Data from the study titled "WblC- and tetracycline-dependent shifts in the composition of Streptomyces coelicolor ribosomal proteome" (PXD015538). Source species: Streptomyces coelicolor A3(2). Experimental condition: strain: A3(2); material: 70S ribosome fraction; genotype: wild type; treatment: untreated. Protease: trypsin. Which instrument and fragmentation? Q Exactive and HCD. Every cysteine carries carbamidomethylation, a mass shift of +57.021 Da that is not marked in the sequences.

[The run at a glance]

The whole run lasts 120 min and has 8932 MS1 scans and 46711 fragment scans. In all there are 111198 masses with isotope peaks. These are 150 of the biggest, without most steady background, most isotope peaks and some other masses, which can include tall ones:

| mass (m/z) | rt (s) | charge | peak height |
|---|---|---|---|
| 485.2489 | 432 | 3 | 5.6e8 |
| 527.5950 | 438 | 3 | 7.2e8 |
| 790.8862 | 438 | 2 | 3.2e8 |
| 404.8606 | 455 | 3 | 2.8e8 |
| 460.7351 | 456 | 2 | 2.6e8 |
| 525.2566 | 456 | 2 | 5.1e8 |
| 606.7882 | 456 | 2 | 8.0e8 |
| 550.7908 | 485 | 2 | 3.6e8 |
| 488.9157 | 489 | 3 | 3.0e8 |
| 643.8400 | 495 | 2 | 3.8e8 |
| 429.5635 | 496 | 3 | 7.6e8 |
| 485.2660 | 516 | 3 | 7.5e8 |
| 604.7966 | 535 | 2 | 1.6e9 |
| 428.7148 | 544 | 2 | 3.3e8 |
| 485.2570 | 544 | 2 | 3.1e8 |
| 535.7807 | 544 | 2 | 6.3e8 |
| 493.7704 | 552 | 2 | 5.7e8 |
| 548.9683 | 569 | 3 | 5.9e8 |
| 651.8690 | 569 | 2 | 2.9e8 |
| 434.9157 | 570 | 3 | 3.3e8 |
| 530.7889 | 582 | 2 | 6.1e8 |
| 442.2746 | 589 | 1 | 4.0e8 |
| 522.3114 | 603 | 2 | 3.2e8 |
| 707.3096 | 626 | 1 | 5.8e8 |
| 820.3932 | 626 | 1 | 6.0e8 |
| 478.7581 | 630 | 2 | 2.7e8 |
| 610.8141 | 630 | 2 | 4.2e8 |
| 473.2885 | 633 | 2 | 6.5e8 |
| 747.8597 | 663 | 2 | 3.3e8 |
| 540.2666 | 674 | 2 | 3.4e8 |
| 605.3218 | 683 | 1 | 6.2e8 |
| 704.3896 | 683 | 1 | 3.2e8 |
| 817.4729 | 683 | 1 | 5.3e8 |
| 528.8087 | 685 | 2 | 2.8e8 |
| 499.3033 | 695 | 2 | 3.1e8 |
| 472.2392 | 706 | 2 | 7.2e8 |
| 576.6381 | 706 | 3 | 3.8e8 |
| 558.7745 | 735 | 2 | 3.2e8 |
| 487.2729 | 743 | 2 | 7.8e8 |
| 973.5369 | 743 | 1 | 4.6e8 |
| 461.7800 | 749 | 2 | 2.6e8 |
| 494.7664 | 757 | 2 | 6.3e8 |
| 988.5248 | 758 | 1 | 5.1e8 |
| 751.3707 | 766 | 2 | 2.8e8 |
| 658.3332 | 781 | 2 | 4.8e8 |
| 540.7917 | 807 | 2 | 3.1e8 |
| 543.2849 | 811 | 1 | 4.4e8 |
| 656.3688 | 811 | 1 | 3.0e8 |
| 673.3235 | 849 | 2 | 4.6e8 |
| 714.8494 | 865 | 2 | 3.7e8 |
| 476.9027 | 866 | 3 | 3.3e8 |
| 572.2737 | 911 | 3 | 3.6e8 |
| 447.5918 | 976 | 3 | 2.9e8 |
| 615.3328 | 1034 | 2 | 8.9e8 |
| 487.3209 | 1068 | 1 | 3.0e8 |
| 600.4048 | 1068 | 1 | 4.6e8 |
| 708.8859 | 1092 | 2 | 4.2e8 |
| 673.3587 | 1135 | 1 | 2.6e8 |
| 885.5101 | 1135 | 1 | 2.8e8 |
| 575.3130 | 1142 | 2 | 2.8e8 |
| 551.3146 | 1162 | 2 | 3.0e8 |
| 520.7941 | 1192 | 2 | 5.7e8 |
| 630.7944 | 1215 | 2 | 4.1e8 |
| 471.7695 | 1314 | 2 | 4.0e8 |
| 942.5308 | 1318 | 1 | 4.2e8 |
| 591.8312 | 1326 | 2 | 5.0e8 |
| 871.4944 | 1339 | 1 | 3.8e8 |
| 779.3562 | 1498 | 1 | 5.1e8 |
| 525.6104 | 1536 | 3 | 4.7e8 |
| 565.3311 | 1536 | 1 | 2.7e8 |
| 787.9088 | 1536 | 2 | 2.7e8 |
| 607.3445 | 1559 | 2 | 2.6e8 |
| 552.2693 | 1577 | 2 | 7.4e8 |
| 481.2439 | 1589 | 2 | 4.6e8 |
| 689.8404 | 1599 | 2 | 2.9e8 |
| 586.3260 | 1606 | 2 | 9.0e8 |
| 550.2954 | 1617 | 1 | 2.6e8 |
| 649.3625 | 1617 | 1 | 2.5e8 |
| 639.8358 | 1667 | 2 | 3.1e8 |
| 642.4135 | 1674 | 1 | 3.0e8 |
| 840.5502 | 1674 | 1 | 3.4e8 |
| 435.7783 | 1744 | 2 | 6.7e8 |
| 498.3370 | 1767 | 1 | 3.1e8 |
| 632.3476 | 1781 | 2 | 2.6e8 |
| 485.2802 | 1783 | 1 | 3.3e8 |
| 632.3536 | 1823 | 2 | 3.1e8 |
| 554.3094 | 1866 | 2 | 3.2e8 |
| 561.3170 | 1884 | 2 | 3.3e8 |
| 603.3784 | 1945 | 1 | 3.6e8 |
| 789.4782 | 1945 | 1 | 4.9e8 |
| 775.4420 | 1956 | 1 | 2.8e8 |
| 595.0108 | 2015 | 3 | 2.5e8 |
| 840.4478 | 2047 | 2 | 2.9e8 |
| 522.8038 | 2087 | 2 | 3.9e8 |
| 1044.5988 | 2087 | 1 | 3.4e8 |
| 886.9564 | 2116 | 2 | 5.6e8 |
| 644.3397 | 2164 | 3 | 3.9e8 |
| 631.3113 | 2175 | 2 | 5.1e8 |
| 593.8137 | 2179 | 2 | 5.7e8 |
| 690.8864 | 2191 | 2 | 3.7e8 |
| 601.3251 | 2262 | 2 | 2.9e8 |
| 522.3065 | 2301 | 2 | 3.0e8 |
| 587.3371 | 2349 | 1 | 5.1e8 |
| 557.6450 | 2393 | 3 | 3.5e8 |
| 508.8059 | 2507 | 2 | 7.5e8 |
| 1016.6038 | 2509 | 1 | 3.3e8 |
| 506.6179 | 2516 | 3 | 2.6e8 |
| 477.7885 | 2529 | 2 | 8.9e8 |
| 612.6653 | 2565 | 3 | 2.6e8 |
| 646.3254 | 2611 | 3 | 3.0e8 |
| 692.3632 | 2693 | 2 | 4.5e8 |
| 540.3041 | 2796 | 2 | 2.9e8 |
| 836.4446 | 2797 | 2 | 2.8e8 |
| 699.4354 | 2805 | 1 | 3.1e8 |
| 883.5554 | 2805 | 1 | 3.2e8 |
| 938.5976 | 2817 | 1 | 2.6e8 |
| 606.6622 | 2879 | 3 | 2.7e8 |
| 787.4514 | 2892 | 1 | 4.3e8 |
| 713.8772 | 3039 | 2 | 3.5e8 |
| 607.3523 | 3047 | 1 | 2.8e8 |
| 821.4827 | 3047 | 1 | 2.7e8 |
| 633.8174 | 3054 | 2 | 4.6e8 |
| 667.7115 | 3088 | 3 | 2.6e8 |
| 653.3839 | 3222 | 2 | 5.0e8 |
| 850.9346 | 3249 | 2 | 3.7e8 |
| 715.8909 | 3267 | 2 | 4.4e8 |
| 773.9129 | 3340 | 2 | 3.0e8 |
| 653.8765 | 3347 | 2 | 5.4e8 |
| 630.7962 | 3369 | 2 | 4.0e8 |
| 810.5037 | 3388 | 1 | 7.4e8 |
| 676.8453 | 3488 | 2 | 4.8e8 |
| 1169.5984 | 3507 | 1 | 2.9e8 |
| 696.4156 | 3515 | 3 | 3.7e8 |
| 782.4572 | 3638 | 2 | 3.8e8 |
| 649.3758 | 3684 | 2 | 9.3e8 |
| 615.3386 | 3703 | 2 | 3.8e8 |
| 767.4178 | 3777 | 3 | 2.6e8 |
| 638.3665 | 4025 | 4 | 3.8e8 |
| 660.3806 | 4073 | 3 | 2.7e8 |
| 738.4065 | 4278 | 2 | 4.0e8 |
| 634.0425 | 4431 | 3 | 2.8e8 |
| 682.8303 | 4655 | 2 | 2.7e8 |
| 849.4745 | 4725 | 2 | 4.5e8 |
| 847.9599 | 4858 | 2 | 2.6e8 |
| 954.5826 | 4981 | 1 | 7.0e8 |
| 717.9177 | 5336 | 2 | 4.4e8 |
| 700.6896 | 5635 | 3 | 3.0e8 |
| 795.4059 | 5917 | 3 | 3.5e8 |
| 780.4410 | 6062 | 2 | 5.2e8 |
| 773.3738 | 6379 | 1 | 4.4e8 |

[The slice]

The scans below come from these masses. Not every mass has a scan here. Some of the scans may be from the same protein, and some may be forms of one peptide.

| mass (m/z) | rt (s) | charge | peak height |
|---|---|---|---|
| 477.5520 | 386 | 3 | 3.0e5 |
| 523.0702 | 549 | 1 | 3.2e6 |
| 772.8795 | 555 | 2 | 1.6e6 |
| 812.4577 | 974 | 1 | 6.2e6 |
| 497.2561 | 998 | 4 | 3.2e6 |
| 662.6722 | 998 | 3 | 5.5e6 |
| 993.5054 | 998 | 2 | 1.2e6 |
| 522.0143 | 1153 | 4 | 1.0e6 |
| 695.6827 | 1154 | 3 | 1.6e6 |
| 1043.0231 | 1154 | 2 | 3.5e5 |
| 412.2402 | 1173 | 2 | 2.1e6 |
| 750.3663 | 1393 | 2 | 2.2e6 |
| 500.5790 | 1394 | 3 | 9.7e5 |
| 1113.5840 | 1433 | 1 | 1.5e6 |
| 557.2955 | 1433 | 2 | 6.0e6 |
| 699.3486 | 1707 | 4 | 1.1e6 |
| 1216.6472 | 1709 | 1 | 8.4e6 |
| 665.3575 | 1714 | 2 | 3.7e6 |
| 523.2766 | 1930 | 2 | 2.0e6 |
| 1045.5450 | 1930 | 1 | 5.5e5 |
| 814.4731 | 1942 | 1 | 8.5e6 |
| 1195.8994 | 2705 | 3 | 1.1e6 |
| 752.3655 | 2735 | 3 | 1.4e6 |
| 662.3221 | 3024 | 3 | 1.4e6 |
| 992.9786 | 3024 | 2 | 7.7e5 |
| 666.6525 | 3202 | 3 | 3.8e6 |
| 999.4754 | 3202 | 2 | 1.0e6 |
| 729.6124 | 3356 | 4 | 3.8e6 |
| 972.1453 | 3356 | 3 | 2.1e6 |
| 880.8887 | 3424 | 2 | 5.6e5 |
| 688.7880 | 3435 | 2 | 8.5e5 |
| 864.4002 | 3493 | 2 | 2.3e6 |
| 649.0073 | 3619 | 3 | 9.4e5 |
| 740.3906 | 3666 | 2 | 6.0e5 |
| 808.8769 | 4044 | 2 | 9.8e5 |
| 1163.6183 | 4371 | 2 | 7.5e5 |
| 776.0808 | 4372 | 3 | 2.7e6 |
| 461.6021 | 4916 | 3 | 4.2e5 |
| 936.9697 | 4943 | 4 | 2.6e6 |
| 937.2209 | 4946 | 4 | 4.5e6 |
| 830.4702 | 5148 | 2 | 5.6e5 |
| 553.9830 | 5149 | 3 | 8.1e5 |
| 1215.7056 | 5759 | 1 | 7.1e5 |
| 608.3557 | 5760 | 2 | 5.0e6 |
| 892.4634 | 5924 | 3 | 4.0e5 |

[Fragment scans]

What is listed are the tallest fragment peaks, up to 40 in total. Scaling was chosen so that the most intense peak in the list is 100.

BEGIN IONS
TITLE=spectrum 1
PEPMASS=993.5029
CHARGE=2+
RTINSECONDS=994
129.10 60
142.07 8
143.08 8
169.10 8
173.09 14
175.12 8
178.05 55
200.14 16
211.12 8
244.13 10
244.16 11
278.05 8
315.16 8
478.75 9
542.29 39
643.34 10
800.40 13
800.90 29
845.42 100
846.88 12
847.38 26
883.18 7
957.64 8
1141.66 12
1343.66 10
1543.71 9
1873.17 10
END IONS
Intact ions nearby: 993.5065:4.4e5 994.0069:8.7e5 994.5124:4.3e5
Fragment annotation:
244.16 y2 +PK
173.09 b2 +TA
244.13 b3 +A
315.16 b4 +A
643.34 b7 +KAE
1543.71 b17
129.10 y1-H2O
Leading candidate: TAAAKAEAAADTAEAAEAKPK
How sure: 0.90
Protein: RNA helicase (SCO5166, Q9FBJ2)

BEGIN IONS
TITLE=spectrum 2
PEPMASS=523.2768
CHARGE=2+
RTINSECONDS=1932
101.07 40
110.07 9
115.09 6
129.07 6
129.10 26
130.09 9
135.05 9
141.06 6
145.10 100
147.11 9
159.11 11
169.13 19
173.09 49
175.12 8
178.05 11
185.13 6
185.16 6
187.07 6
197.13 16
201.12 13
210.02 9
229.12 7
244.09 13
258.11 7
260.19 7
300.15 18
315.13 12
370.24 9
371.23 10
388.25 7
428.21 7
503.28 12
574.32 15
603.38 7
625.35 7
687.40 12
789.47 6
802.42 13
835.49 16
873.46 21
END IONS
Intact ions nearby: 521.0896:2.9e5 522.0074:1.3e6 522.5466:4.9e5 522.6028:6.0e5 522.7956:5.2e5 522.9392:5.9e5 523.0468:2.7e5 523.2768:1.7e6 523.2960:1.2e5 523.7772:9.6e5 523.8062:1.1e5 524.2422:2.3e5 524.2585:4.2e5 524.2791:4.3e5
Fragment annotation:
147.11 y1 +K
260.19 y2 +L
388.25 y3 +Q
503.28 y4 +D
574.32 y5 +A
687.40 y6 +L
802.42 y7 +D
873.46 y8 +A
173.09 b2 +TA
129.10 y1-H2O
130.09 y1-NH3
370.24 y3-H2O
371.23 y3-NH3
145.10 a2
185.13 int LA
187.07 int AD
201.12 int DL-CO
229.12 int DL
244.09 int DQ
258.11 int AAD
300.15 int ADL
315.13 int ADQ
428.21 int LADQ
101.07 imm(Q)
Leading candidate: TAADLADQLK
How sure: 0.99
Protein: RNA helicase (SCO5166, Q9FBJ2)

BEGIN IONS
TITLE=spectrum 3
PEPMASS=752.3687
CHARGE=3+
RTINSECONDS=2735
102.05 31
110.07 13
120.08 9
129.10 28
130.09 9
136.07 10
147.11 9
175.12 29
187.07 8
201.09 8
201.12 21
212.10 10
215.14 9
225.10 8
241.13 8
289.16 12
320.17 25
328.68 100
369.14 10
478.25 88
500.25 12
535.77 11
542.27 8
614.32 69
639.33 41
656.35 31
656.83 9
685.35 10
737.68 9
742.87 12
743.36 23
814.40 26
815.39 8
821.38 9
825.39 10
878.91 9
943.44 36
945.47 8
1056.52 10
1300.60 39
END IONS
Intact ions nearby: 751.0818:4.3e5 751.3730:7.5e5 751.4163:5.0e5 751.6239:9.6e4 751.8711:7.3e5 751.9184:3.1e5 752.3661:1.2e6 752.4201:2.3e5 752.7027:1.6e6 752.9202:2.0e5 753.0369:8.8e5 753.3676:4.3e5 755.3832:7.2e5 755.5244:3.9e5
Fragment annotation:
175.12 y1 +R
289.16 y3 +GG
656.35 y7
328.68 y7²⁺
478.25 y10²⁺ +LGE
535.77 y11²⁺ +D
656.83 y13²⁺ +LE
821.38 y16²⁺ +AEE
878.91 y17²⁺ +D
614.32 b6
685.35 b7 +A
814.40 b8 +E
943.44 b9 +E
1056.52 b10 +L
1300.60 b12 +ED
542.27 y6-NH3
639.33 y7-NH3
320.17 y7-NH3²⁺
825.39 y9-NH3
241.13 b2-NH3
187.07 int DA
201.09 int AE
212.10 int PGG
102.05 imm(E)
Leading candidate: TRAGLDAEELEDLGEPGGRGGR
How sure: 0.99
Protein: RNA helicase (SCO5166, Q9FBJ2)

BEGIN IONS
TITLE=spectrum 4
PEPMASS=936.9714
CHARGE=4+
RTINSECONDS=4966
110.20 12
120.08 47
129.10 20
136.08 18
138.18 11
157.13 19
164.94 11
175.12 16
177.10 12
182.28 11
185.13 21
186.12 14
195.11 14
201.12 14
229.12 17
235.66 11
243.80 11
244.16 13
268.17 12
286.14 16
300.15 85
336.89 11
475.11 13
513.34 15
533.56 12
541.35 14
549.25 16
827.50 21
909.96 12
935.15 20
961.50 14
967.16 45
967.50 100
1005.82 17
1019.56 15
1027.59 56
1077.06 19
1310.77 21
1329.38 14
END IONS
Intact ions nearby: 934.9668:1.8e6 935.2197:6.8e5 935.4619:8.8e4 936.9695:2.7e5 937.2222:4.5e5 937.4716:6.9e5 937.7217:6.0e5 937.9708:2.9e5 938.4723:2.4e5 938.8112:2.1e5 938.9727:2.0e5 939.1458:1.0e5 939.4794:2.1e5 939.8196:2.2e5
Fragment annotation:
175.12 y1 +R
541.35 y5
827.50 y8 +GTK
1027.59 y10 +AE
1310.77 y13 +LGI
967.16 y27³⁺
185.13 b2 +AL
300.15 b3 +D
157.13 a2
186.12 int KG
195.11 int PP
201.12 int LD-CO
229.12 int LD
286.14 int DLG
120.08 imm(F)
136.08 imm(Y)
967.50 y27³⁺ iso1
Leading candidate: ALDLGFNDPPETYSTSPHLYTDLGIAEGTKGVLPR
How sure: 0.60
Lower-ranked matches: something unlisted (prob. 0.40)
Protein: RNA helicase (SCO5166, Q9FBJ2), if the peptide is right

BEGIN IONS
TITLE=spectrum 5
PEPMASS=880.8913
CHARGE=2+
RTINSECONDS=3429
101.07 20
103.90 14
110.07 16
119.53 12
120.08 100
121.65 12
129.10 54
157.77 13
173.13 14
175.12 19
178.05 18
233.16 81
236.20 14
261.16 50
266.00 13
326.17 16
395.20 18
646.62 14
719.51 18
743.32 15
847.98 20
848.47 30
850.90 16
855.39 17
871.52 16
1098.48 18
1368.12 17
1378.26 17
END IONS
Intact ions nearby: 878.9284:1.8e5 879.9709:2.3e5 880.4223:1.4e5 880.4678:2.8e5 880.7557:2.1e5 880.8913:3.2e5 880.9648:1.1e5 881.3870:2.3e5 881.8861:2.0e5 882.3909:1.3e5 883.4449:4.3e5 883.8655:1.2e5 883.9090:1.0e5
Fragment annotation:
175.12 y1 +R
395.20 y3 +YG
855.39 y7
1098.48 y10 +GAD
261.16 b2 +FL
233.16 a2
120.08 imm(F)
Leading candidate: FLASDEGADIMTDYGR
How sure: 0.85
Lower-ranked matches: something unlisted (prob. 0.15)
Protein: Nitroreductase family deazaflavin-dependent oxidoreductase (SCO7200, Q9K447)

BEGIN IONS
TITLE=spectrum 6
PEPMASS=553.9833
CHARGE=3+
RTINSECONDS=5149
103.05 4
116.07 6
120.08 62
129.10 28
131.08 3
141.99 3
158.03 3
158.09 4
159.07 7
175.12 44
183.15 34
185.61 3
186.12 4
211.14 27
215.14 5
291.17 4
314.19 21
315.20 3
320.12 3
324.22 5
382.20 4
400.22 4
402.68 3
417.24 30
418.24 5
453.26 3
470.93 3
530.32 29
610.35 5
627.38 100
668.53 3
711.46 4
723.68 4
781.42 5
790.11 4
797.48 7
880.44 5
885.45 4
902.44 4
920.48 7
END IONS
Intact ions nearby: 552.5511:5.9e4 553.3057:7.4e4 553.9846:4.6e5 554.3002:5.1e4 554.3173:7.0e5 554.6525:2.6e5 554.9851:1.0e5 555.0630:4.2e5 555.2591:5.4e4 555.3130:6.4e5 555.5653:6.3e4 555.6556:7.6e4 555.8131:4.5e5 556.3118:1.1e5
Fragment annotation:
175.12 y1 +R
417.24 y3 +LE
530.32 y4 +L
627.38 y5 +P
314.19 y5²⁺
797.48 y7 +GL
159.07 b2 +TG
920.48 b10
158.09 y1-NH3
400.22 y3-NH3
610.35 y5-NH3
131.08 a2
183.15 int LP-CO
186.12 int GK
211.14 int LP
215.14 int TL
324.22 int LPL
120.08 imm(F)
Leading candidate: TGTGKTLGFGLPLLER
How sure: 0.90
Protein: RNA helicase (SCO5166, Q9FBJ2)

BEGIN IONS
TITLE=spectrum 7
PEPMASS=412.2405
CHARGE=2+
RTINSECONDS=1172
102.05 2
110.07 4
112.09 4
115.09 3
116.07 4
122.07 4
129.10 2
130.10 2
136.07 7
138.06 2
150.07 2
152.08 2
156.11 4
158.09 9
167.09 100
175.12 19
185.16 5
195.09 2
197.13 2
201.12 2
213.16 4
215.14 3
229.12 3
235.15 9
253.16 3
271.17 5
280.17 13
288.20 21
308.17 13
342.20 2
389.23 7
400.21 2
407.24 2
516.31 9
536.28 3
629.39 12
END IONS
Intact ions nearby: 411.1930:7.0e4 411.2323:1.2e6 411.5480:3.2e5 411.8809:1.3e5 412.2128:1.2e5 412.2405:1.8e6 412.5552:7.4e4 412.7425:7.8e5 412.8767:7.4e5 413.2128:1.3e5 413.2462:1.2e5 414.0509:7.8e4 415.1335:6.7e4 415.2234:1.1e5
Fragment annotation: -
Leading candidate: none found

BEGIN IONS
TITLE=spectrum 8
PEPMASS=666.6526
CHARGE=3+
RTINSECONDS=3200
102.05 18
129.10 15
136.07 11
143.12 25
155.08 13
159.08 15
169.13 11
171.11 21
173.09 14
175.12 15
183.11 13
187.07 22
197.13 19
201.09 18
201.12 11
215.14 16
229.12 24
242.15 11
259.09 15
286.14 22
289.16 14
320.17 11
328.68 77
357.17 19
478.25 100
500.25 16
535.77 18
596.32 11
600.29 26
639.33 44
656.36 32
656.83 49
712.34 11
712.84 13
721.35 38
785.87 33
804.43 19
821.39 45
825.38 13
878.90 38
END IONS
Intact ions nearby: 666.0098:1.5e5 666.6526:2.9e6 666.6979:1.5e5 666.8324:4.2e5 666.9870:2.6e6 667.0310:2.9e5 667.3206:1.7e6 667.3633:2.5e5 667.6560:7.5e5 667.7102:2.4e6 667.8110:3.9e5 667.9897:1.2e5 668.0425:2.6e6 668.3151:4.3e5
Compared with scan 3, this peptide measures about 257.15 Da lighter. Shared peaks include scan 3's y3, y7, y7²⁺, y10²⁺, y11²⁺, y13²⁺, y16²⁺ and y17²⁺. Shifted by that mass: that scan's b6 to 357.17 (b4 here).
Fragment annotation:
175.12 y1 +R
289.16 y3 +GG
656.36 y7
328.68 y7²⁺
478.25 y10²⁺ +LGE
535.77 y11²⁺ +D
600.29 y12²⁺ +E
656.83 y13²⁺ +L
721.35 y14²⁺ +E
785.87 y15²⁺ +E
821.39 y16²⁺ +A
878.90 y17²⁺ +D
242.15 b3 +AGL
357.17 b4 +D
639.33 y7-NH3
320.17 y7-NH3²⁺
712.34 y14-H2O²⁺
712.84 y14-NH3²⁺
143.12 int GL-CO
155.08 int PG
159.08 int DA-CO
171.11 int GL
173.09 int AE-CO
187.07 int DA
201.09 int AE
201.12 int LD-CO
229.12 int LD
259.09 int EE
286.14 int GLD
102.05 imm(E)
Leading candidate: AGLDAEELEDLGEPGGRGGR
How sure: 0.99
Protein: RNA helicase (SCO5166, Q9FBJ2)

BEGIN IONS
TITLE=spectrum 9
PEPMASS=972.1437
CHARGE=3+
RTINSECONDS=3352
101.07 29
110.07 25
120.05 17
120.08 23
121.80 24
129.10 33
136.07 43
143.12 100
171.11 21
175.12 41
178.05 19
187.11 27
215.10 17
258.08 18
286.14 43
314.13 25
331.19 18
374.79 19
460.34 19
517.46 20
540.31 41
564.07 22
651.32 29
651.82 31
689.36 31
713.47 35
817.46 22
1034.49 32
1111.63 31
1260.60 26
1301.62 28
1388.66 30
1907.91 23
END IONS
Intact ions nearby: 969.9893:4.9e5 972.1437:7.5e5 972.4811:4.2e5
Fragment annotation:
175.12 y1 +R
689.36 y5
817.46 y6 +K
651.32 y10²⁺
1388.66 y11 +S
171.11 b2 +GI
286.14 b3 +D
1301.62 b23²⁺
143.12 a2
187.11 int DV-CO
215.10 int DV
314.13 int SPE
101.07 imm(Q)
110.07 imm(H)
136.07 imm(Y)
651.82 y10²⁺ iso1
Leading candidate: GIDVEGVTHVINYQSPEEEKTYLHR with an M+1 precursor
How sure: 0.65
Lower-ranked matches: GIDVEGVTHVIN[Deamidated]YQSPEEEKTYLHR (prob. 0.15); GIDVEGVTHVINYQ[Deamidated]SPEEEKTYLHR (prob. 0.05)
Deamidation and a 13C precursor both add about 1 Da.
Protein: RNA helicase (SCO5166, Q9FBJ2)

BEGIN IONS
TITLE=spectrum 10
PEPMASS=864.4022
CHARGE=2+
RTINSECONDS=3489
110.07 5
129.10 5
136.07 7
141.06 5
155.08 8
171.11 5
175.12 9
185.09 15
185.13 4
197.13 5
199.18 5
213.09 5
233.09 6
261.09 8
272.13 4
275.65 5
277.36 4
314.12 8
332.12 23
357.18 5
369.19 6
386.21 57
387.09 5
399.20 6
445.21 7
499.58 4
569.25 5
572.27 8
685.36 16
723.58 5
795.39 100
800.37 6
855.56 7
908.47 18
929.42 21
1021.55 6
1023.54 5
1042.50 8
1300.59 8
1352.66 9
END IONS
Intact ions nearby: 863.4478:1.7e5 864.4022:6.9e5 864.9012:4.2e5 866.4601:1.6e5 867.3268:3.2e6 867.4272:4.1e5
Relative to scan 8, this peptide measures about 270.15 Da lighter. Shared peaks include that scan's b4 and y1. Moved by the same mass: scan 8's y7 to 386.21 (y4 here).
Fragment annotation:
175.12 y1 +R
386.21 y4 +PGG
572.27 y6 +GE
685.36 y7 +L
929.42 y9 +ED
1042.50 y10 +L
1300.59 y12 +EE
800.37 y15²⁺ +LDA
357.18 b4
272.13 y3-NH3
369.19 y4-NH3
Leading candidate: AGLDAEELEDLGEPGGR
How sure: 0.99
Protein: RNA helicase (SCO5166, Q9FBJ2)

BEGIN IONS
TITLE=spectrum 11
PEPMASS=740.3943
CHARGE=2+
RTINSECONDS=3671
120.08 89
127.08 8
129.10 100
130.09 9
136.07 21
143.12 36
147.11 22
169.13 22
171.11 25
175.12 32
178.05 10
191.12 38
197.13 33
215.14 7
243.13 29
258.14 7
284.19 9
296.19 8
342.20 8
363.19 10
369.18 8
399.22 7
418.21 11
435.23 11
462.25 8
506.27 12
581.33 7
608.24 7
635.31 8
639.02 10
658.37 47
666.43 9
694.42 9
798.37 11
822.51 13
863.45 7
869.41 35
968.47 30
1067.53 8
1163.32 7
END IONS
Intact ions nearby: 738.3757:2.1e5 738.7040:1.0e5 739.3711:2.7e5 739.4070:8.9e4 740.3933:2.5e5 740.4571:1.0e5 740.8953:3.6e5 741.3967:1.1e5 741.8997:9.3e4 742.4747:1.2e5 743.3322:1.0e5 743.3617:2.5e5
Fragment annotation:
175.12 y1 +R
435.23 y3 +PY
506.27 y4 +A
635.31 y5 +E
798.37 y6 +Y
869.41 y7 +A
968.47 y8 +V
1067.53 y9 +V
171.11 b2 +AV
284.19 b3 +L
418.21 y3-NH3
143.12 a2
399.22 int EVVA
136.07 imm(Y)
Leading candidate: AVLEVVAYEAPYR
How sure: 0.99
Protein: Nitroreductase family deazaflavin-dependent oxidoreductase (SCO7200, Q9K447)

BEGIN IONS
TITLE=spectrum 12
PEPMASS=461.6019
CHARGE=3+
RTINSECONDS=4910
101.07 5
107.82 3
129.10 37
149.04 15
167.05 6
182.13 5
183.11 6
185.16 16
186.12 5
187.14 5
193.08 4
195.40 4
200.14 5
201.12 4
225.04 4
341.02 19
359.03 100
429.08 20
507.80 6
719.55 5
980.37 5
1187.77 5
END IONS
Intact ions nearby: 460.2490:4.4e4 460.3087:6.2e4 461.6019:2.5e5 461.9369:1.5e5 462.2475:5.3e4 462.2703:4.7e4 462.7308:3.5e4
Fragment annotation:
186.12 b2 +KG
101.07 imm(Q)
Leading candidate: KGNPWGLAKKQR
How sure: 0.40
Lower-ranked matches: something unlisted (prob. 0.60)
Protein: Iron-sulphur-binding reductase (SCO3673, Q9X8V5), if the peptide is right

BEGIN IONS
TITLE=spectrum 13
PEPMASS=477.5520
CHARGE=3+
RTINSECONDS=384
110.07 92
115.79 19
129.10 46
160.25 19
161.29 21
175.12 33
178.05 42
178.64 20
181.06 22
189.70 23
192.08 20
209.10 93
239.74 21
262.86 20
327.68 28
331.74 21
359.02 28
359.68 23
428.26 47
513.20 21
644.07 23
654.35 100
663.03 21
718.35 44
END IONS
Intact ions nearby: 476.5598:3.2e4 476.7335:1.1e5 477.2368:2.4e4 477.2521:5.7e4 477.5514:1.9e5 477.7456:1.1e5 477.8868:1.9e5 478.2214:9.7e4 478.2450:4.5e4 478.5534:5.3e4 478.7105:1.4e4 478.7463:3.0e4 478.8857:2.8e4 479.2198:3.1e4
Fragment annotation:
175.12 y1 +R
718.35 y6
359.68 y6²⁺
209.10 b2 +AH
327.68 y6-CH4SO²⁺
110.07 imm(H)
Leading candidate: AHNM[Oxidation]DKPEM[Oxidation]VAR
How sure: 0.40
Lower-ranked matches: something unlisted (prob. 0.60)
Protein: RNA helicase (SCO5166, Q9FBJ2), if the peptide is right

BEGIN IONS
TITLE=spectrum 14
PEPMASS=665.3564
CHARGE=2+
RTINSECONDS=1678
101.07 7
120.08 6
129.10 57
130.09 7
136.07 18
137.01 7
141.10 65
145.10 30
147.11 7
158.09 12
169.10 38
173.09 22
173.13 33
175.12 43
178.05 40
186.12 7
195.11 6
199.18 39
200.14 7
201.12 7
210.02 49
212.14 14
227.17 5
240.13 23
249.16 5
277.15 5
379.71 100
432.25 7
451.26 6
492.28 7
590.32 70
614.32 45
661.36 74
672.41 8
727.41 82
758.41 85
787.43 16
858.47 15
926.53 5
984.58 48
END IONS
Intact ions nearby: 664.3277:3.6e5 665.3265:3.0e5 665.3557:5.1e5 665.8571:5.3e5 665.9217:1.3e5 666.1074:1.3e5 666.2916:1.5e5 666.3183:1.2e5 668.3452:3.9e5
Relative to scan 2, the neutral mass is about 284.16 Da heavier. Recurring here: scan 2's b2. Shifted by that mass: that scan's y3 to 672.41 (y5 here), y4 to 787.43 (y6 here), y5 to 858.47 (y7 here).
Fragment annotation:
175.12 y1 +R
672.41 y5
787.43 y6 +D
858.47 y7 +A
173.09 b2 +TA
158.09 y1-NH3
145.10 a2
101.07 imm(Q)
Leading candidate: TAADLADQLKQR
How sure: 0.90
Protein: RNA helicase (SCO5166, Q9FBJ2)

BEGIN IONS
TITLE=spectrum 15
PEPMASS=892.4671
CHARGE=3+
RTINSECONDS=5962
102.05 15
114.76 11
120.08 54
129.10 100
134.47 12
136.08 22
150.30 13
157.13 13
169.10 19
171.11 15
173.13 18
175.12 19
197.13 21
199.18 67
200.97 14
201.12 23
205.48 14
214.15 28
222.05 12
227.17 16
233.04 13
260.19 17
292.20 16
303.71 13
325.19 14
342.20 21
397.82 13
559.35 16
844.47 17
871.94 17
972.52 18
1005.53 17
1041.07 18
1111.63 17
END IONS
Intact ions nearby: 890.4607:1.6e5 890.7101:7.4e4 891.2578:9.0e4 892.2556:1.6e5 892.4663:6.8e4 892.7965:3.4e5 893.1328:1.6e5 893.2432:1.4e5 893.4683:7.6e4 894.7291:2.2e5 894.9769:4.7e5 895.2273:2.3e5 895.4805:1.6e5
Fragment annotation: -
Leading candidate: unknown

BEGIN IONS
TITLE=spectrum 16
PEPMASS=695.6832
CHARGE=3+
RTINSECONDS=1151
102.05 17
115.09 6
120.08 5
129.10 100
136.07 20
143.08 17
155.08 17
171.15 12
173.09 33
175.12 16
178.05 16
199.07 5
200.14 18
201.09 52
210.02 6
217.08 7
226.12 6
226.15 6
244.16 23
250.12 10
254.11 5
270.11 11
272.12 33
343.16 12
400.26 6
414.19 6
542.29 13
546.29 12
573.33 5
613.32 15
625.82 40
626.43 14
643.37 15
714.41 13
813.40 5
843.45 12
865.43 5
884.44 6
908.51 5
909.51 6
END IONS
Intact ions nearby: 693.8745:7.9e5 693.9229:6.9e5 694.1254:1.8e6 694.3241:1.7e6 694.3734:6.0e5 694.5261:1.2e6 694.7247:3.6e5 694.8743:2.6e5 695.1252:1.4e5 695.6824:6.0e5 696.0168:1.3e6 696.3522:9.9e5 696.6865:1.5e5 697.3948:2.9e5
Fragment annotation:
244.16 y2 +PK
643.37 y6
714.41 y7 +A
843.45 y8 +E
201.09 b2 +AE
272.12 b3 +A
343.16 b4 +A
414.19 b5 +A
542.29 b6 +K
613.32 b7 +A
813.40 b9 +EA
884.44 b10 +A
129.10 y1-H2O
226.15 y2-H2O
254.11 b3-H2O
173.09 a2
102.05 imm(E)
Leading candidate: AEAAAKAEAAADTAEAAEAKPK
How sure: 0.99
Protein: RNA helicase (SCO5166, Q9FBJ2)

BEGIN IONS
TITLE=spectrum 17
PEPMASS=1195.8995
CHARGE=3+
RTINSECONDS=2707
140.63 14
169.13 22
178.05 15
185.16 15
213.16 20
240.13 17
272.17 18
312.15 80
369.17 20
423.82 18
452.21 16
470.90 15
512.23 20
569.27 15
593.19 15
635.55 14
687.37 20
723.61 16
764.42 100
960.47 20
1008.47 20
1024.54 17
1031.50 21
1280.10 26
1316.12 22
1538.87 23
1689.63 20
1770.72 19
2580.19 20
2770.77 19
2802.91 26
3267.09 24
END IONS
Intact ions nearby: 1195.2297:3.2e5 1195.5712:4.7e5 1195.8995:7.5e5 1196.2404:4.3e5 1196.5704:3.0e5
Fragment annotation:
272.17 y2 +PR
687.37 y6
960.47 y9 +GTD
1031.50 y10 +A
1280.10 y27²⁺
Leading candidate: GGAPVDAEASVAPAAETVTVTDGAAGATDAGTDTDKAPR with an M+2 precursor
How sure: 0.60
Lower-ranked matches: something unlisted (prob. 0.40)
Protein: RNA helicase (SCO5166, Q9FBJ2), if the peptide is right

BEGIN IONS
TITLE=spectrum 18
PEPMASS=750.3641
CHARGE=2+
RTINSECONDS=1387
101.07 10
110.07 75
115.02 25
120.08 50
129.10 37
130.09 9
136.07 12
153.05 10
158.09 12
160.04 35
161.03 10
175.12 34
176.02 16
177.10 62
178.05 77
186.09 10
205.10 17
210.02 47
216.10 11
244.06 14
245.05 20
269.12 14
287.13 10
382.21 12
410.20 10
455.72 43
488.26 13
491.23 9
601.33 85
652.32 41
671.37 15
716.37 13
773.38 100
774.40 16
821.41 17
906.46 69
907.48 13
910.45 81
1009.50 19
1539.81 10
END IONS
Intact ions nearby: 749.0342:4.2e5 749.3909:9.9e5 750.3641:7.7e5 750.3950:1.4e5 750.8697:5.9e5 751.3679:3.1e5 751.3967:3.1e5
Fragment annotation:
175.12 y1 +R
488.26 y5
601.33 y6 +L
716.37 y7 +D
773.38 y8 +G
910.45 y9 +H
455.72 y9²⁺
1009.50 y10 +V
205.10 b2 +GF
491.23 b6
158.09 y1-NH3
177.10 a2
216.10 int ASG
287.13 int ASGA
101.07 imm(Q)
110.07 imm(H)
120.08 imm(F)
Leading candidate: GFASGAVHGDLGQGAR
How sure: 0.99
Protein: RNA helicase (SCO5166, Q9FBJ2)

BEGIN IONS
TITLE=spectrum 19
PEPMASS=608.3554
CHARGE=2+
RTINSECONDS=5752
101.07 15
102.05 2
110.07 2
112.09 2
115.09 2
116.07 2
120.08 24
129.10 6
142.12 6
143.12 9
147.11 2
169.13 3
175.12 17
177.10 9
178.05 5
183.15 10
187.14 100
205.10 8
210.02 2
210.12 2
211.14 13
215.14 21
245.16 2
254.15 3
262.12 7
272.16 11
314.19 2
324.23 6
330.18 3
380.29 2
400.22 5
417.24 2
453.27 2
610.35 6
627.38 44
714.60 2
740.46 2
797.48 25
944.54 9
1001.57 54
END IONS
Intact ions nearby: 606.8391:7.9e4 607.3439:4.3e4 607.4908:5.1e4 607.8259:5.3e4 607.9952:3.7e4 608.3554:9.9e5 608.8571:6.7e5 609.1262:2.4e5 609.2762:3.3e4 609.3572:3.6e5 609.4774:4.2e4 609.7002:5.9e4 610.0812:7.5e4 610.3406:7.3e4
Against scan 6, the neutral mass is about 444.23 Da lighter. The peaks in common include scan 6's y1, y3, y5, y5²⁺ and y7.
Fragment annotation:
175.12 y1 +R
417.24 y3 +LE
627.38 y5 +PL
314.19 y5²⁺
740.46 y6 +L
797.48 y7 +G
944.54 y8 +F
1001.57 y9 +G
215.14 b2 +TL
272.16 b3 +G
400.22 y3-NH3
610.35 y5-NH3
254.15 b3-H2O
187.14 a2
177.10 int GF-CO
183.15 int LP-CO
205.10 int GF
211.14 int LP
262.12 int GFG
324.23 int LPL
453.27 int PLLE
102.05 imm(E)
112.09 imm(R-NH3)
120.08 imm(F)
Leading candidate: TLGFGLPLLER
How sure: 0.99
Protein: RNA helicase (SCO5166, Q9FBJ2)

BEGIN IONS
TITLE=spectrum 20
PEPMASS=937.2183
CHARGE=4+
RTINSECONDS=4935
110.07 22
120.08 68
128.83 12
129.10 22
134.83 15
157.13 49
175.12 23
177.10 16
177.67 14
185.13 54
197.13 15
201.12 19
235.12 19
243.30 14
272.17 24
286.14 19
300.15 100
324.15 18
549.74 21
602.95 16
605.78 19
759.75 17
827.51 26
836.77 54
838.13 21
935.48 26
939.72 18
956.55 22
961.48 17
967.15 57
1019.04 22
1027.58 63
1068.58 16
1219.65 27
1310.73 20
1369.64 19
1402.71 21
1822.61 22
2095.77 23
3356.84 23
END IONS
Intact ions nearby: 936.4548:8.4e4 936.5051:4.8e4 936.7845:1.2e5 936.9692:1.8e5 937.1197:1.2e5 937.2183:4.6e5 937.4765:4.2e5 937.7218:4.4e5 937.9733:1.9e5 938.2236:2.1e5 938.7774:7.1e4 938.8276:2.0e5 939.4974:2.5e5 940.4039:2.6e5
Fragment annotation:
175.12 y1 +R
272.17 y2 +P
827.51 y8
956.55 y9 +E
1027.58 y10 +A
1019.04 y19²⁺
967.15 y27³⁺
185.13 b2 +AL
300.15 b3 +D
157.13 a2
235.12 int PH
286.14 int DLG
324.15 int PPE
110.07 imm(H)
120.08 imm(F)
Leading candidate: ALDLGFNDPPETYSTSPHLYTDLGIAEGTKGVLPR with an M+1 precursor
How sure: 0.75
Lower-ranked matches: ALDLGFN[Deamidated]DPPETYSTSPHLYTDLGIAEGTKGVLPR (prob. 0.15)
Deamidation and a 13C precursor both add about 1 Da.
Protein: RNA helicase (SCO5166, Q9FBJ2)

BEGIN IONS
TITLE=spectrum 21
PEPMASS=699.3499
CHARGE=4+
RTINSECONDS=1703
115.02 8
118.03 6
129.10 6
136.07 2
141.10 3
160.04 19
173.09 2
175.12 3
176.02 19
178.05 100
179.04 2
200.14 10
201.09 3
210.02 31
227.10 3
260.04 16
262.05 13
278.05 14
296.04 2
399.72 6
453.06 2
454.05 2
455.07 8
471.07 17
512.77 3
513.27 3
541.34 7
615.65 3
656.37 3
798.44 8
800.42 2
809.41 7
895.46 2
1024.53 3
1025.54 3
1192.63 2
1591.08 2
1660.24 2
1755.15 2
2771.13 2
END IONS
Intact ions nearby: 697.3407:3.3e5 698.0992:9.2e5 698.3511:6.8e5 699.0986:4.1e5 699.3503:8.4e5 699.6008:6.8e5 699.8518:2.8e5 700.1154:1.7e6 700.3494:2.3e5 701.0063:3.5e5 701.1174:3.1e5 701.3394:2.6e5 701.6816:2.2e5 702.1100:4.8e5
Fragment annotation:
175.12 y1 +R
798.44 y7
399.72 y7²⁺
1024.53 y9 +PE
512.77 y9²⁺
1192.63 y11 +PA
200.14 b2 +KA
513.27 y9²⁺ iso1
1025.54 y9 iso1
Leading candidate: KATAAEATVETAEGAAEPAPEPAETKPR with an M+1 precursor
How sure: 0.60
Lower-ranked matches: something unlisted (prob. 0.40)
Protein: RNA helicase (SCO5166, Q9FBJ2), if the peptide is right

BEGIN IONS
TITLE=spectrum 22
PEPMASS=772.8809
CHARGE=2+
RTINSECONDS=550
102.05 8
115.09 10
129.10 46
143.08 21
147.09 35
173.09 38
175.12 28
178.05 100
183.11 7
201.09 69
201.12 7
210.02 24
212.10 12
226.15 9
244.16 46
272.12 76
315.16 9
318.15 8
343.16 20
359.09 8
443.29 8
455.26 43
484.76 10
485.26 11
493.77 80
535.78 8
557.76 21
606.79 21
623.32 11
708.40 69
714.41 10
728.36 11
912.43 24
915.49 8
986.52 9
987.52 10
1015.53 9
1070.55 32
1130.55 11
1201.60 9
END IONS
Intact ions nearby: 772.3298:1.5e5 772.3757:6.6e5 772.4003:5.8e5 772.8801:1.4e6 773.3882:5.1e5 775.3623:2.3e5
Fragment annotation:
244.16 y2 +PK
443.29 y4 +AK
714.41 y7 +AAE
1015.53 y10 +TAE
1130.55 y11 +D
1201.60 y12 +A
201.09 b2 +AE
272.12 b3 +A
343.16 b4 +A
129.10 y1-H2O
226.15 y2-H2O
173.09 a2
315.16 a4
102.05 imm(E)
Leading candidate: AEAAADTAEAAEAKPK with an M+1 precursor
How sure: 0.99
Protein: RNA helicase (SCO5166, Q9FBJ2)

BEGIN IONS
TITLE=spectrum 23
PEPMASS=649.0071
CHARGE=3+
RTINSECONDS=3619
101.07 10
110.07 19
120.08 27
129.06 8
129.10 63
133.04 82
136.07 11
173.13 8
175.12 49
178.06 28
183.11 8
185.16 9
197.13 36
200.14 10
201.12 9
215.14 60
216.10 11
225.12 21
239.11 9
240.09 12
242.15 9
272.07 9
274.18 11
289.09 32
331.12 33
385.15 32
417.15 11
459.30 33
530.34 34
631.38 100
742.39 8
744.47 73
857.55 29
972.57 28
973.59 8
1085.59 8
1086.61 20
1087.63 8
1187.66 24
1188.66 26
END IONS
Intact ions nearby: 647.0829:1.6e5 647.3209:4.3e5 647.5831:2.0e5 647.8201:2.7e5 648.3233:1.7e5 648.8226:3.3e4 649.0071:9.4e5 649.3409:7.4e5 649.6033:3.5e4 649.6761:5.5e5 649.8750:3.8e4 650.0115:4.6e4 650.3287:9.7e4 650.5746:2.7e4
Fragment annotation:
175.12 y1 +R
274.18 y2 +V
459.30 y4 +GK
530.34 y5 +A
631.38 y6 +T
744.47 y7 +L
857.55 y8 +L
972.57 y9 +D
1086.61 y10 +N
1187.66 y11 +T
225.12 b2-H2O
385.15 b3-H2O
215.14 a2
129.06 int AG
173.13 int VT-CO
183.11 int VT-H2O
201.12 int VT
216.10 int TN
289.09 int CQ
331.12 int TND
101.07 imm(Q)
133.04 imm(C(cam))
1188.66 y11 iso1
Leading candidate: ELCQQVTNDLLTAGKVR
How sure: 0.99
Protein: RNA helicase (SCO5166, Q9FBJ2)

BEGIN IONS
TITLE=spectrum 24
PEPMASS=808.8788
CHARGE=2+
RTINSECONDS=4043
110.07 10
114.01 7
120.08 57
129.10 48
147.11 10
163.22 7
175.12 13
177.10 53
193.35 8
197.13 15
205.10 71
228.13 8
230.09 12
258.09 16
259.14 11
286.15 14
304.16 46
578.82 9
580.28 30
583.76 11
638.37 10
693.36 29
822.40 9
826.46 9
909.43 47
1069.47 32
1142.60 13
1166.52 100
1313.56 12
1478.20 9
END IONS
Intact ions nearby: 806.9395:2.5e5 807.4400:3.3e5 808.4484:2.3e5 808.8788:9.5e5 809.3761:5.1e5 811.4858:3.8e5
Fragment annotation:
175.12 y1 +R
580.28 y5
693.36 y6 +I
822.40 y7 +E
909.43 y8 +S
1069.47 y9 +C
1166.52 y10 +P
583.76 y10²⁺
205.10 b2 +GF
304.16 b3 +V
286.15 b3-H2O
177.10 a2
258.09 int PC
120.08 imm(F)
Leading candidate: GFVFPCSEIYGGQR
How sure: 0.99
Protein: Glycine--tRNA ligase (glyQS, Q9L2H9)

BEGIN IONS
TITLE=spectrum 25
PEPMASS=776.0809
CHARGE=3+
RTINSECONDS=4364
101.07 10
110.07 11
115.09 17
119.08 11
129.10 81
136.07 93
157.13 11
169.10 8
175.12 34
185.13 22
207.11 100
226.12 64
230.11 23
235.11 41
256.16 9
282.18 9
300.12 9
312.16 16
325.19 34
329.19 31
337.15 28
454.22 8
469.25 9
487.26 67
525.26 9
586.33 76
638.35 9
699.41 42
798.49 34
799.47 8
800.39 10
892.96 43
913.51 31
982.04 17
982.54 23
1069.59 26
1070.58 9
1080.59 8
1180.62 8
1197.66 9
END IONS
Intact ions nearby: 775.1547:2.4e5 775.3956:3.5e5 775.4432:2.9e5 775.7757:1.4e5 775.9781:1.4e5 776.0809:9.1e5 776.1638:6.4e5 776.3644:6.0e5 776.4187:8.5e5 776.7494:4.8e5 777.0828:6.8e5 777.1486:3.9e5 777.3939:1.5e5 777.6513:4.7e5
Fragment annotation:
175.12 y1 +R
329.19 y3 +PG
487.26 y5 +GT
586.33 y6 +V
699.41 y7 +I
798.49 y8 +V
913.51 y9 +D
1069.59 y11 +GV
1197.66 y12 +Q
982.04 y19²⁺
235.11 b2 +AY
312.16 y3-NH3
469.25 y5-H2O
1180.62 y12-NH3
207.11 a2
157.13 int AL-CO
185.13 int AL
226.12 int PQ
325.19 int PQV
454.22 int EPQV
525.26 int PQVEA
638.35 int PQVEAL
101.07 imm(Q)
136.07 imm(Y)
982.54 y19²⁺ iso1
Leading candidate: AYEPQVEALKQGVDVIVGTPGR
How sure: 0.99
Protein: RNA helicase (SCO5166, Q9FBJ2)

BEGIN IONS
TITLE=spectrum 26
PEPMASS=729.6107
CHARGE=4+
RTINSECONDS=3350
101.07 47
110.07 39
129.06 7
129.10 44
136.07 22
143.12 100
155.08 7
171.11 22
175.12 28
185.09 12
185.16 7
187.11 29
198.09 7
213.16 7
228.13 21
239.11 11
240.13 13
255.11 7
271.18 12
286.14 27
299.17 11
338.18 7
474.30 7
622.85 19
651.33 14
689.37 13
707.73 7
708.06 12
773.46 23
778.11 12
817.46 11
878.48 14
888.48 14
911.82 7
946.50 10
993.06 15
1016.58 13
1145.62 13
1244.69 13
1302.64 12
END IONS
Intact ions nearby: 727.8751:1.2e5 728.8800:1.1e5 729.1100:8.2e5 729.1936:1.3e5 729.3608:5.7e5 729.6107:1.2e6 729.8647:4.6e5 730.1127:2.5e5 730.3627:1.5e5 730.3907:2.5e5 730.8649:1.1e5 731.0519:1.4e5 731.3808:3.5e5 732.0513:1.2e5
Fragment annotation:
175.12 y1 +R
689.37 y5
817.46 y6 +K
946.50 y7 +E
651.33 y10²⁺ +PEE
171.11 b2 +GI
286.14 b3 +D
143.12 a2
185.09 int SP
185.16 int VI-CO
213.16 int VI
228.13 int IN
239.11 int TH
338.18 int VTH
101.07 imm(Q)
110.07 imm(H)
136.07 imm(Y)
Leading candidate: GIDVEGVTHVINYQSPEEEKTYLHR with an M+2 precursor
How sure: 0.75
Lower-ranked matches: GIDVEGVTHVIN[Deamidated]YQSPEEEKTYLHR with an M+1 precursor (prob. 0.10); something unlisted (prob. 0.15)
Deamidation and a 13C precursor both add about 1 Da.
Protein: RNA helicase (SCO5166, Q9FBJ2)

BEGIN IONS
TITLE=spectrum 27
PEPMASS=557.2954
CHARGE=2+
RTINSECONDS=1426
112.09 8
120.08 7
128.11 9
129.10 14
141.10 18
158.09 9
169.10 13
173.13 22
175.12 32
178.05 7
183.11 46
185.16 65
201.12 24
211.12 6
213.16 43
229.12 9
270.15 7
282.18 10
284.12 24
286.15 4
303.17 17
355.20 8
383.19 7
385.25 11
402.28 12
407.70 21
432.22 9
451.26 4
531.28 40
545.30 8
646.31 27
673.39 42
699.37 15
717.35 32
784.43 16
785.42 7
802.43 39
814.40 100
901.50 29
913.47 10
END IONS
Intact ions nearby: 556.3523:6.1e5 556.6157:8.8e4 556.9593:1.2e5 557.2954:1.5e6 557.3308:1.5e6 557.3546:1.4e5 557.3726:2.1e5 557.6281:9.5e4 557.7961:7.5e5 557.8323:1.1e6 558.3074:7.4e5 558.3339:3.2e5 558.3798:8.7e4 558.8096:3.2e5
Fragment annotation:
175.12 y1 +R
303.17 y3 +AG
432.22 y4 +E
531.28 y5 +V
646.31 y6 +D
717.35 y7 +A
814.40 y8 +P
407.70 y8²⁺
913.47 y9 +V
201.12 b2 +VT
158.09 y1-NH3
286.15 y3-NH3
183.11 b2-H2O
282.18 b3-H2O
173.13 a2
141.10 int PA-CO
169.10 int PA
229.12 int VE
284.12 int PAD
383.19 int VPAD
112.09 imm(R-NH3)
Leading candidate: VTVPADVEAGR
How sure: 0.99
Protein: RNA helicase (SCO5166, Q9FBJ2)

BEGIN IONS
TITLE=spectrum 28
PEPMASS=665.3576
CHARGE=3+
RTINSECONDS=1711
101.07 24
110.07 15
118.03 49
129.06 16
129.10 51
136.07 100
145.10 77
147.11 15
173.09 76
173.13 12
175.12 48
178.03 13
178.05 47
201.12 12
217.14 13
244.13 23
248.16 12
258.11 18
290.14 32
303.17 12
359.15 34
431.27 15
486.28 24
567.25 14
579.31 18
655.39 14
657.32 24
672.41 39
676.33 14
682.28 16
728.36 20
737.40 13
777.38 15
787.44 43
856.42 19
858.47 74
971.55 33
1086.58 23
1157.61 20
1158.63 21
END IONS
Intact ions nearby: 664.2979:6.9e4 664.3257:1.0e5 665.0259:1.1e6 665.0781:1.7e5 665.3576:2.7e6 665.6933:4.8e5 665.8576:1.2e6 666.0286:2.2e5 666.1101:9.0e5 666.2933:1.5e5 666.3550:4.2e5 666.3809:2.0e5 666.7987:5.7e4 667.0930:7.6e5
Fragment annotation:
175.12 y1 +R
971.55 y9
486.28 y9²⁺
1086.58 y10 +D
1157.61 y11 +A
579.31 y11²⁺
1158.63 y11 iso1
Leading candidate: AVAVEAPAAGADTAEAKPKAR
How sure: 0.50
Lower-ranked matches: something unlisted (prob. 0.50)
Protein: RNA helicase (SCO5166, Q9FBJ2), if the peptide is right

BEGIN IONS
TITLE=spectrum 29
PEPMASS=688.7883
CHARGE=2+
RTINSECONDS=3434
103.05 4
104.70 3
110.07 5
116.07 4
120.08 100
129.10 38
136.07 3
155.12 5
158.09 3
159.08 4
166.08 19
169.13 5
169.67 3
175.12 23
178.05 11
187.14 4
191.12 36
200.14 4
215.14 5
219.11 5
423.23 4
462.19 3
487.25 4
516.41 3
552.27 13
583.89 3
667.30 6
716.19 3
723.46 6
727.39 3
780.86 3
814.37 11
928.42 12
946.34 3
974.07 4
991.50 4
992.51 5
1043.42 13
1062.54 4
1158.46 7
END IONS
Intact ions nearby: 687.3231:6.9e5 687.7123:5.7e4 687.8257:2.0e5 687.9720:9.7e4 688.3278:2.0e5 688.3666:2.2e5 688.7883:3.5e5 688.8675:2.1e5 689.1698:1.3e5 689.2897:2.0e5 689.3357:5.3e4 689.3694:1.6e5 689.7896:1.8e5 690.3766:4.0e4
Fragment annotation:
175.12 y1 +R
423.23 y3 +FT
552.27 y4 +E
667.30 y5 +D
814.37 y6 +F
1158.46 y9 +DDN
219.11 b2 +AF
158.09 y1-NH3
191.12 a2
120.08 imm(F)
Leading candidate: AFDDNFDEFTR
How sure: 0.99
Protein: WXG100 family type VII secretion target (SCO4509, Q9L0T5)

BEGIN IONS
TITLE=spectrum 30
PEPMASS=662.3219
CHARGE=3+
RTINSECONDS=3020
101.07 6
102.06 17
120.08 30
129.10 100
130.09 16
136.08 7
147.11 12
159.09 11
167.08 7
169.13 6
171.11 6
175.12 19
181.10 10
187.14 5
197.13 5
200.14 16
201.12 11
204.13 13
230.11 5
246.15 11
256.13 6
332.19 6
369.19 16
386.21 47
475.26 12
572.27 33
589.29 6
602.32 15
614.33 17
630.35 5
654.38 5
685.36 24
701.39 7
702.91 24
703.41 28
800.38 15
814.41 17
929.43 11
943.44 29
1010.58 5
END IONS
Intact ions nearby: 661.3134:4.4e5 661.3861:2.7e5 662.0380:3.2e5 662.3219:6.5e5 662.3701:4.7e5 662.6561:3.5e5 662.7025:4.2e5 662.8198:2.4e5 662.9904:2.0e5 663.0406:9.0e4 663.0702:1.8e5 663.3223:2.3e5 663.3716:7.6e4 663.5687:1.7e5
Against scan 10, this peptide measures about 257.15 Da heavier. Shared peaks include scan 10's y1, y6 and y9. Shifted by that mass: scan 10's b4 to 614.33 (b6 here).
Fragment annotation:
175.12 y1 +R
572.27 y6
800.38 y8 +DL
929.43 y9 +E
386.21 b4
614.33 b6 +LD
685.36 b7 +A
814.41 b8 +E
943.44 b9 +E
369.19 b4-NH3
102.06 imm(E)
Leading candidate: TRAGLDAEELEDLGEPGGR
How sure: 0.99
Protein: RNA helicase (SCO5166, Q9FBJ2)

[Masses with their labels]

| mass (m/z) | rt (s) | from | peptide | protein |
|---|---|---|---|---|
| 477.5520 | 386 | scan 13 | AHNM[Oxidation]DKPEM[Oxidation]VAR (only a guess) | RNA helicase (Q9FBJ2), if the peptide is right |
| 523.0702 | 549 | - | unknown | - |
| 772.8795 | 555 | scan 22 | AEAAADTAEAAEAKPK with an M+1 precursor | RNA helicase (Q9FBJ2) |
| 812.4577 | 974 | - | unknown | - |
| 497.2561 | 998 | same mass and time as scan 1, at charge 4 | TAAAKAEAAADTAEAAEAKPK | RNA helicase (Q9FBJ2) |
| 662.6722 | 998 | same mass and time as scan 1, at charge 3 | TAAAKAEAAADTAEAAEAKPK | RNA helicase (Q9FBJ2) |
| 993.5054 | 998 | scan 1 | TAAAKAEAAADTAEAAEAKPK | RNA helicase (Q9FBJ2) |
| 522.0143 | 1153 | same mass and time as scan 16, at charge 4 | AEAAAKAEAAADTAEAAEAKPK | RNA helicase (Q9FBJ2) |
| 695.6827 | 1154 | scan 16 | AEAAAKAEAAADTAEAAEAKPK | RNA helicase (Q9FBJ2) |
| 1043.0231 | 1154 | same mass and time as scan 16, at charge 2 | AEAAAKAEAAADTAEAAEAKPK | RNA helicase (Q9FBJ2) |
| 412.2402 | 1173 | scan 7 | unknown | - |
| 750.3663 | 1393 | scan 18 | GFASGAVHGDLGQGAR | RNA helicase (Q9FBJ2) |
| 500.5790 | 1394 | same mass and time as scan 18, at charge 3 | GFASGAVHGDLGQGAR | RNA helicase (Q9FBJ2) |
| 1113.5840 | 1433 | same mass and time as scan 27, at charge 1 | VTVPADVEAGR | RNA helicase (Q9FBJ2) |
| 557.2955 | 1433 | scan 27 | VTVPADVEAGR | RNA helicase (Q9FBJ2) |
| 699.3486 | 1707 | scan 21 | KATAAEATVETAEGAAEPAPEPAETKPR with an M+1 precursor (uncertain) | RNA helicase (Q9FBJ2), if the peptide is right |
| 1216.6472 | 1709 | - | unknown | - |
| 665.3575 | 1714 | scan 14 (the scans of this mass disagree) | TAADLADQLKQR | RNA helicase (Q9FBJ2) |
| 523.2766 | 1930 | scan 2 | TAADLADQLK | RNA helicase (Q9FBJ2) |
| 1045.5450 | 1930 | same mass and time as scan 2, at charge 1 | TAADLADQLK | RNA helicase (Q9FBJ2) |
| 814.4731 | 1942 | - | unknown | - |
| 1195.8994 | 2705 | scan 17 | GGAPVDAEASVAPAAETVTVTDGAAGATDAGTDTDKAPR with an M+2 precursor (uncertain) | RNA helicase (Q9FBJ2), if the peptide is right |
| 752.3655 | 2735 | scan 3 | TRAGLDAEELEDLGEPGGRGGR | RNA helicase (Q9FBJ2) |
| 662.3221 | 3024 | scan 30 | TRAGLDAEELEDLGEPGGR | RNA helicase (Q9FBJ2) |
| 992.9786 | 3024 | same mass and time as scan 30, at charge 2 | TRAGLDAEELEDLGEPGGR | RNA helicase (Q9FBJ2) |
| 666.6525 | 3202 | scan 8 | AGLDAEELEDLGEPGGRGGR | RNA helicase (Q9FBJ2) |
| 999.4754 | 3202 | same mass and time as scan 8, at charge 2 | AGLDAEELEDLGEPGGRGGR | RNA helicase (Q9FBJ2) |
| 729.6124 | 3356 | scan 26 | GIDVEGVTHVINYQSPEEEKTYLHR with an M+2 precursor (uncertain) | RNA helicase (Q9FBJ2) |
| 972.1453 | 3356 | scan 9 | GIDVEGVTHVINYQSPEEEKTYLHR with an M+1 precursor (uncertain) | RNA helicase (Q9FBJ2) |
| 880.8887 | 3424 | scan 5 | FLASDEGADIMTDYGR | Nitroreductase family deazaflavin-dependent oxidoreductase (Q9K447) |
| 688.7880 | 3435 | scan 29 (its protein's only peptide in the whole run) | AFDDNFDEFTR | WXG100 family type VII secretion target (Q9L0T5) (rests on one peptide) |
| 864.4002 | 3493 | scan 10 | AGLDAEELEDLGEPGGR | RNA helicase (Q9FBJ2) |
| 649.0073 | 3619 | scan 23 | ELCQQVTNDLLTAGKVR | RNA helicase (Q9FBJ2) |
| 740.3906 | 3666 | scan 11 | AVLEVVAYEAPYR | Nitroreductase family deazaflavin-dependent oxidoreductase (Q9K447) |
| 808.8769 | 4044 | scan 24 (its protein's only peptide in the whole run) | GFVFPCSEIYGGQR | glyQS (rests on one peptide) |
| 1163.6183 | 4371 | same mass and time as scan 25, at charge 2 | AYEPQVEALKQGVDVIVGTPGR | RNA helicase (Q9FBJ2) |
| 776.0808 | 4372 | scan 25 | AYEPQVEALKQGVDVIVGTPGR | RNA helicase (Q9FBJ2) |
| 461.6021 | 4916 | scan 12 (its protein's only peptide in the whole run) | KGNPWGLAKKQR (only a guess) | Iron-sulphur-binding reductase (Q9X8V5), if the peptide is right (rests on one peptide) |
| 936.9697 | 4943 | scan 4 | ALDLGFNDPPETYSTSPHLYTDLGIAEGTKGVLPR (uncertain) | RNA helicase (Q9FBJ2), if the peptide is right |
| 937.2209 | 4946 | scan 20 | ALDLGFNDPPETYSTSPHLYTDLGIAEGTKGVLPR with an M+1 precursor (uncertain) | RNA helicase (Q9FBJ2) |
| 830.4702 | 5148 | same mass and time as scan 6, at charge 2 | TGTGKTLGFGLPLLER | RNA helicase (Q9FBJ2) |
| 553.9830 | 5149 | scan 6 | TGTGKTLGFGLPLLER | RNA helicase (Q9FBJ2) |
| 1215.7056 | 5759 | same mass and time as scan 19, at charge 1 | TLGFGLPLLER | RNA helicase (Q9FBJ2) |
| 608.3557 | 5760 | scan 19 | TLGFGLPLLER | RNA helicase (Q9FBJ2) |
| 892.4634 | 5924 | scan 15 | unknown | - |

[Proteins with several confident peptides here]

- Scans 1, 2, 3, 6, 8, 9, 10, 14, 16, 18, 19, 20, 22, 23, 25, 26, 27 and 30: 17 peptides of RNA helicase (SCO5166, Q9FBJ2). These scans cover residues 18-44, 64-80, 92-113, 238-265, 289-313, 344-378, 382-403, 665-685 and 784-805 of its 879 residues. Scans 4, 13, 17, 21 and 28 may belong here too.
- Scans 5 and 11: 2 peptides of Nitroreductase family deazaflavin-dependent oxidoreductase (SCO7200, Q9K447). These scans cover residues 57-69 and 108-123 of its 181 residues.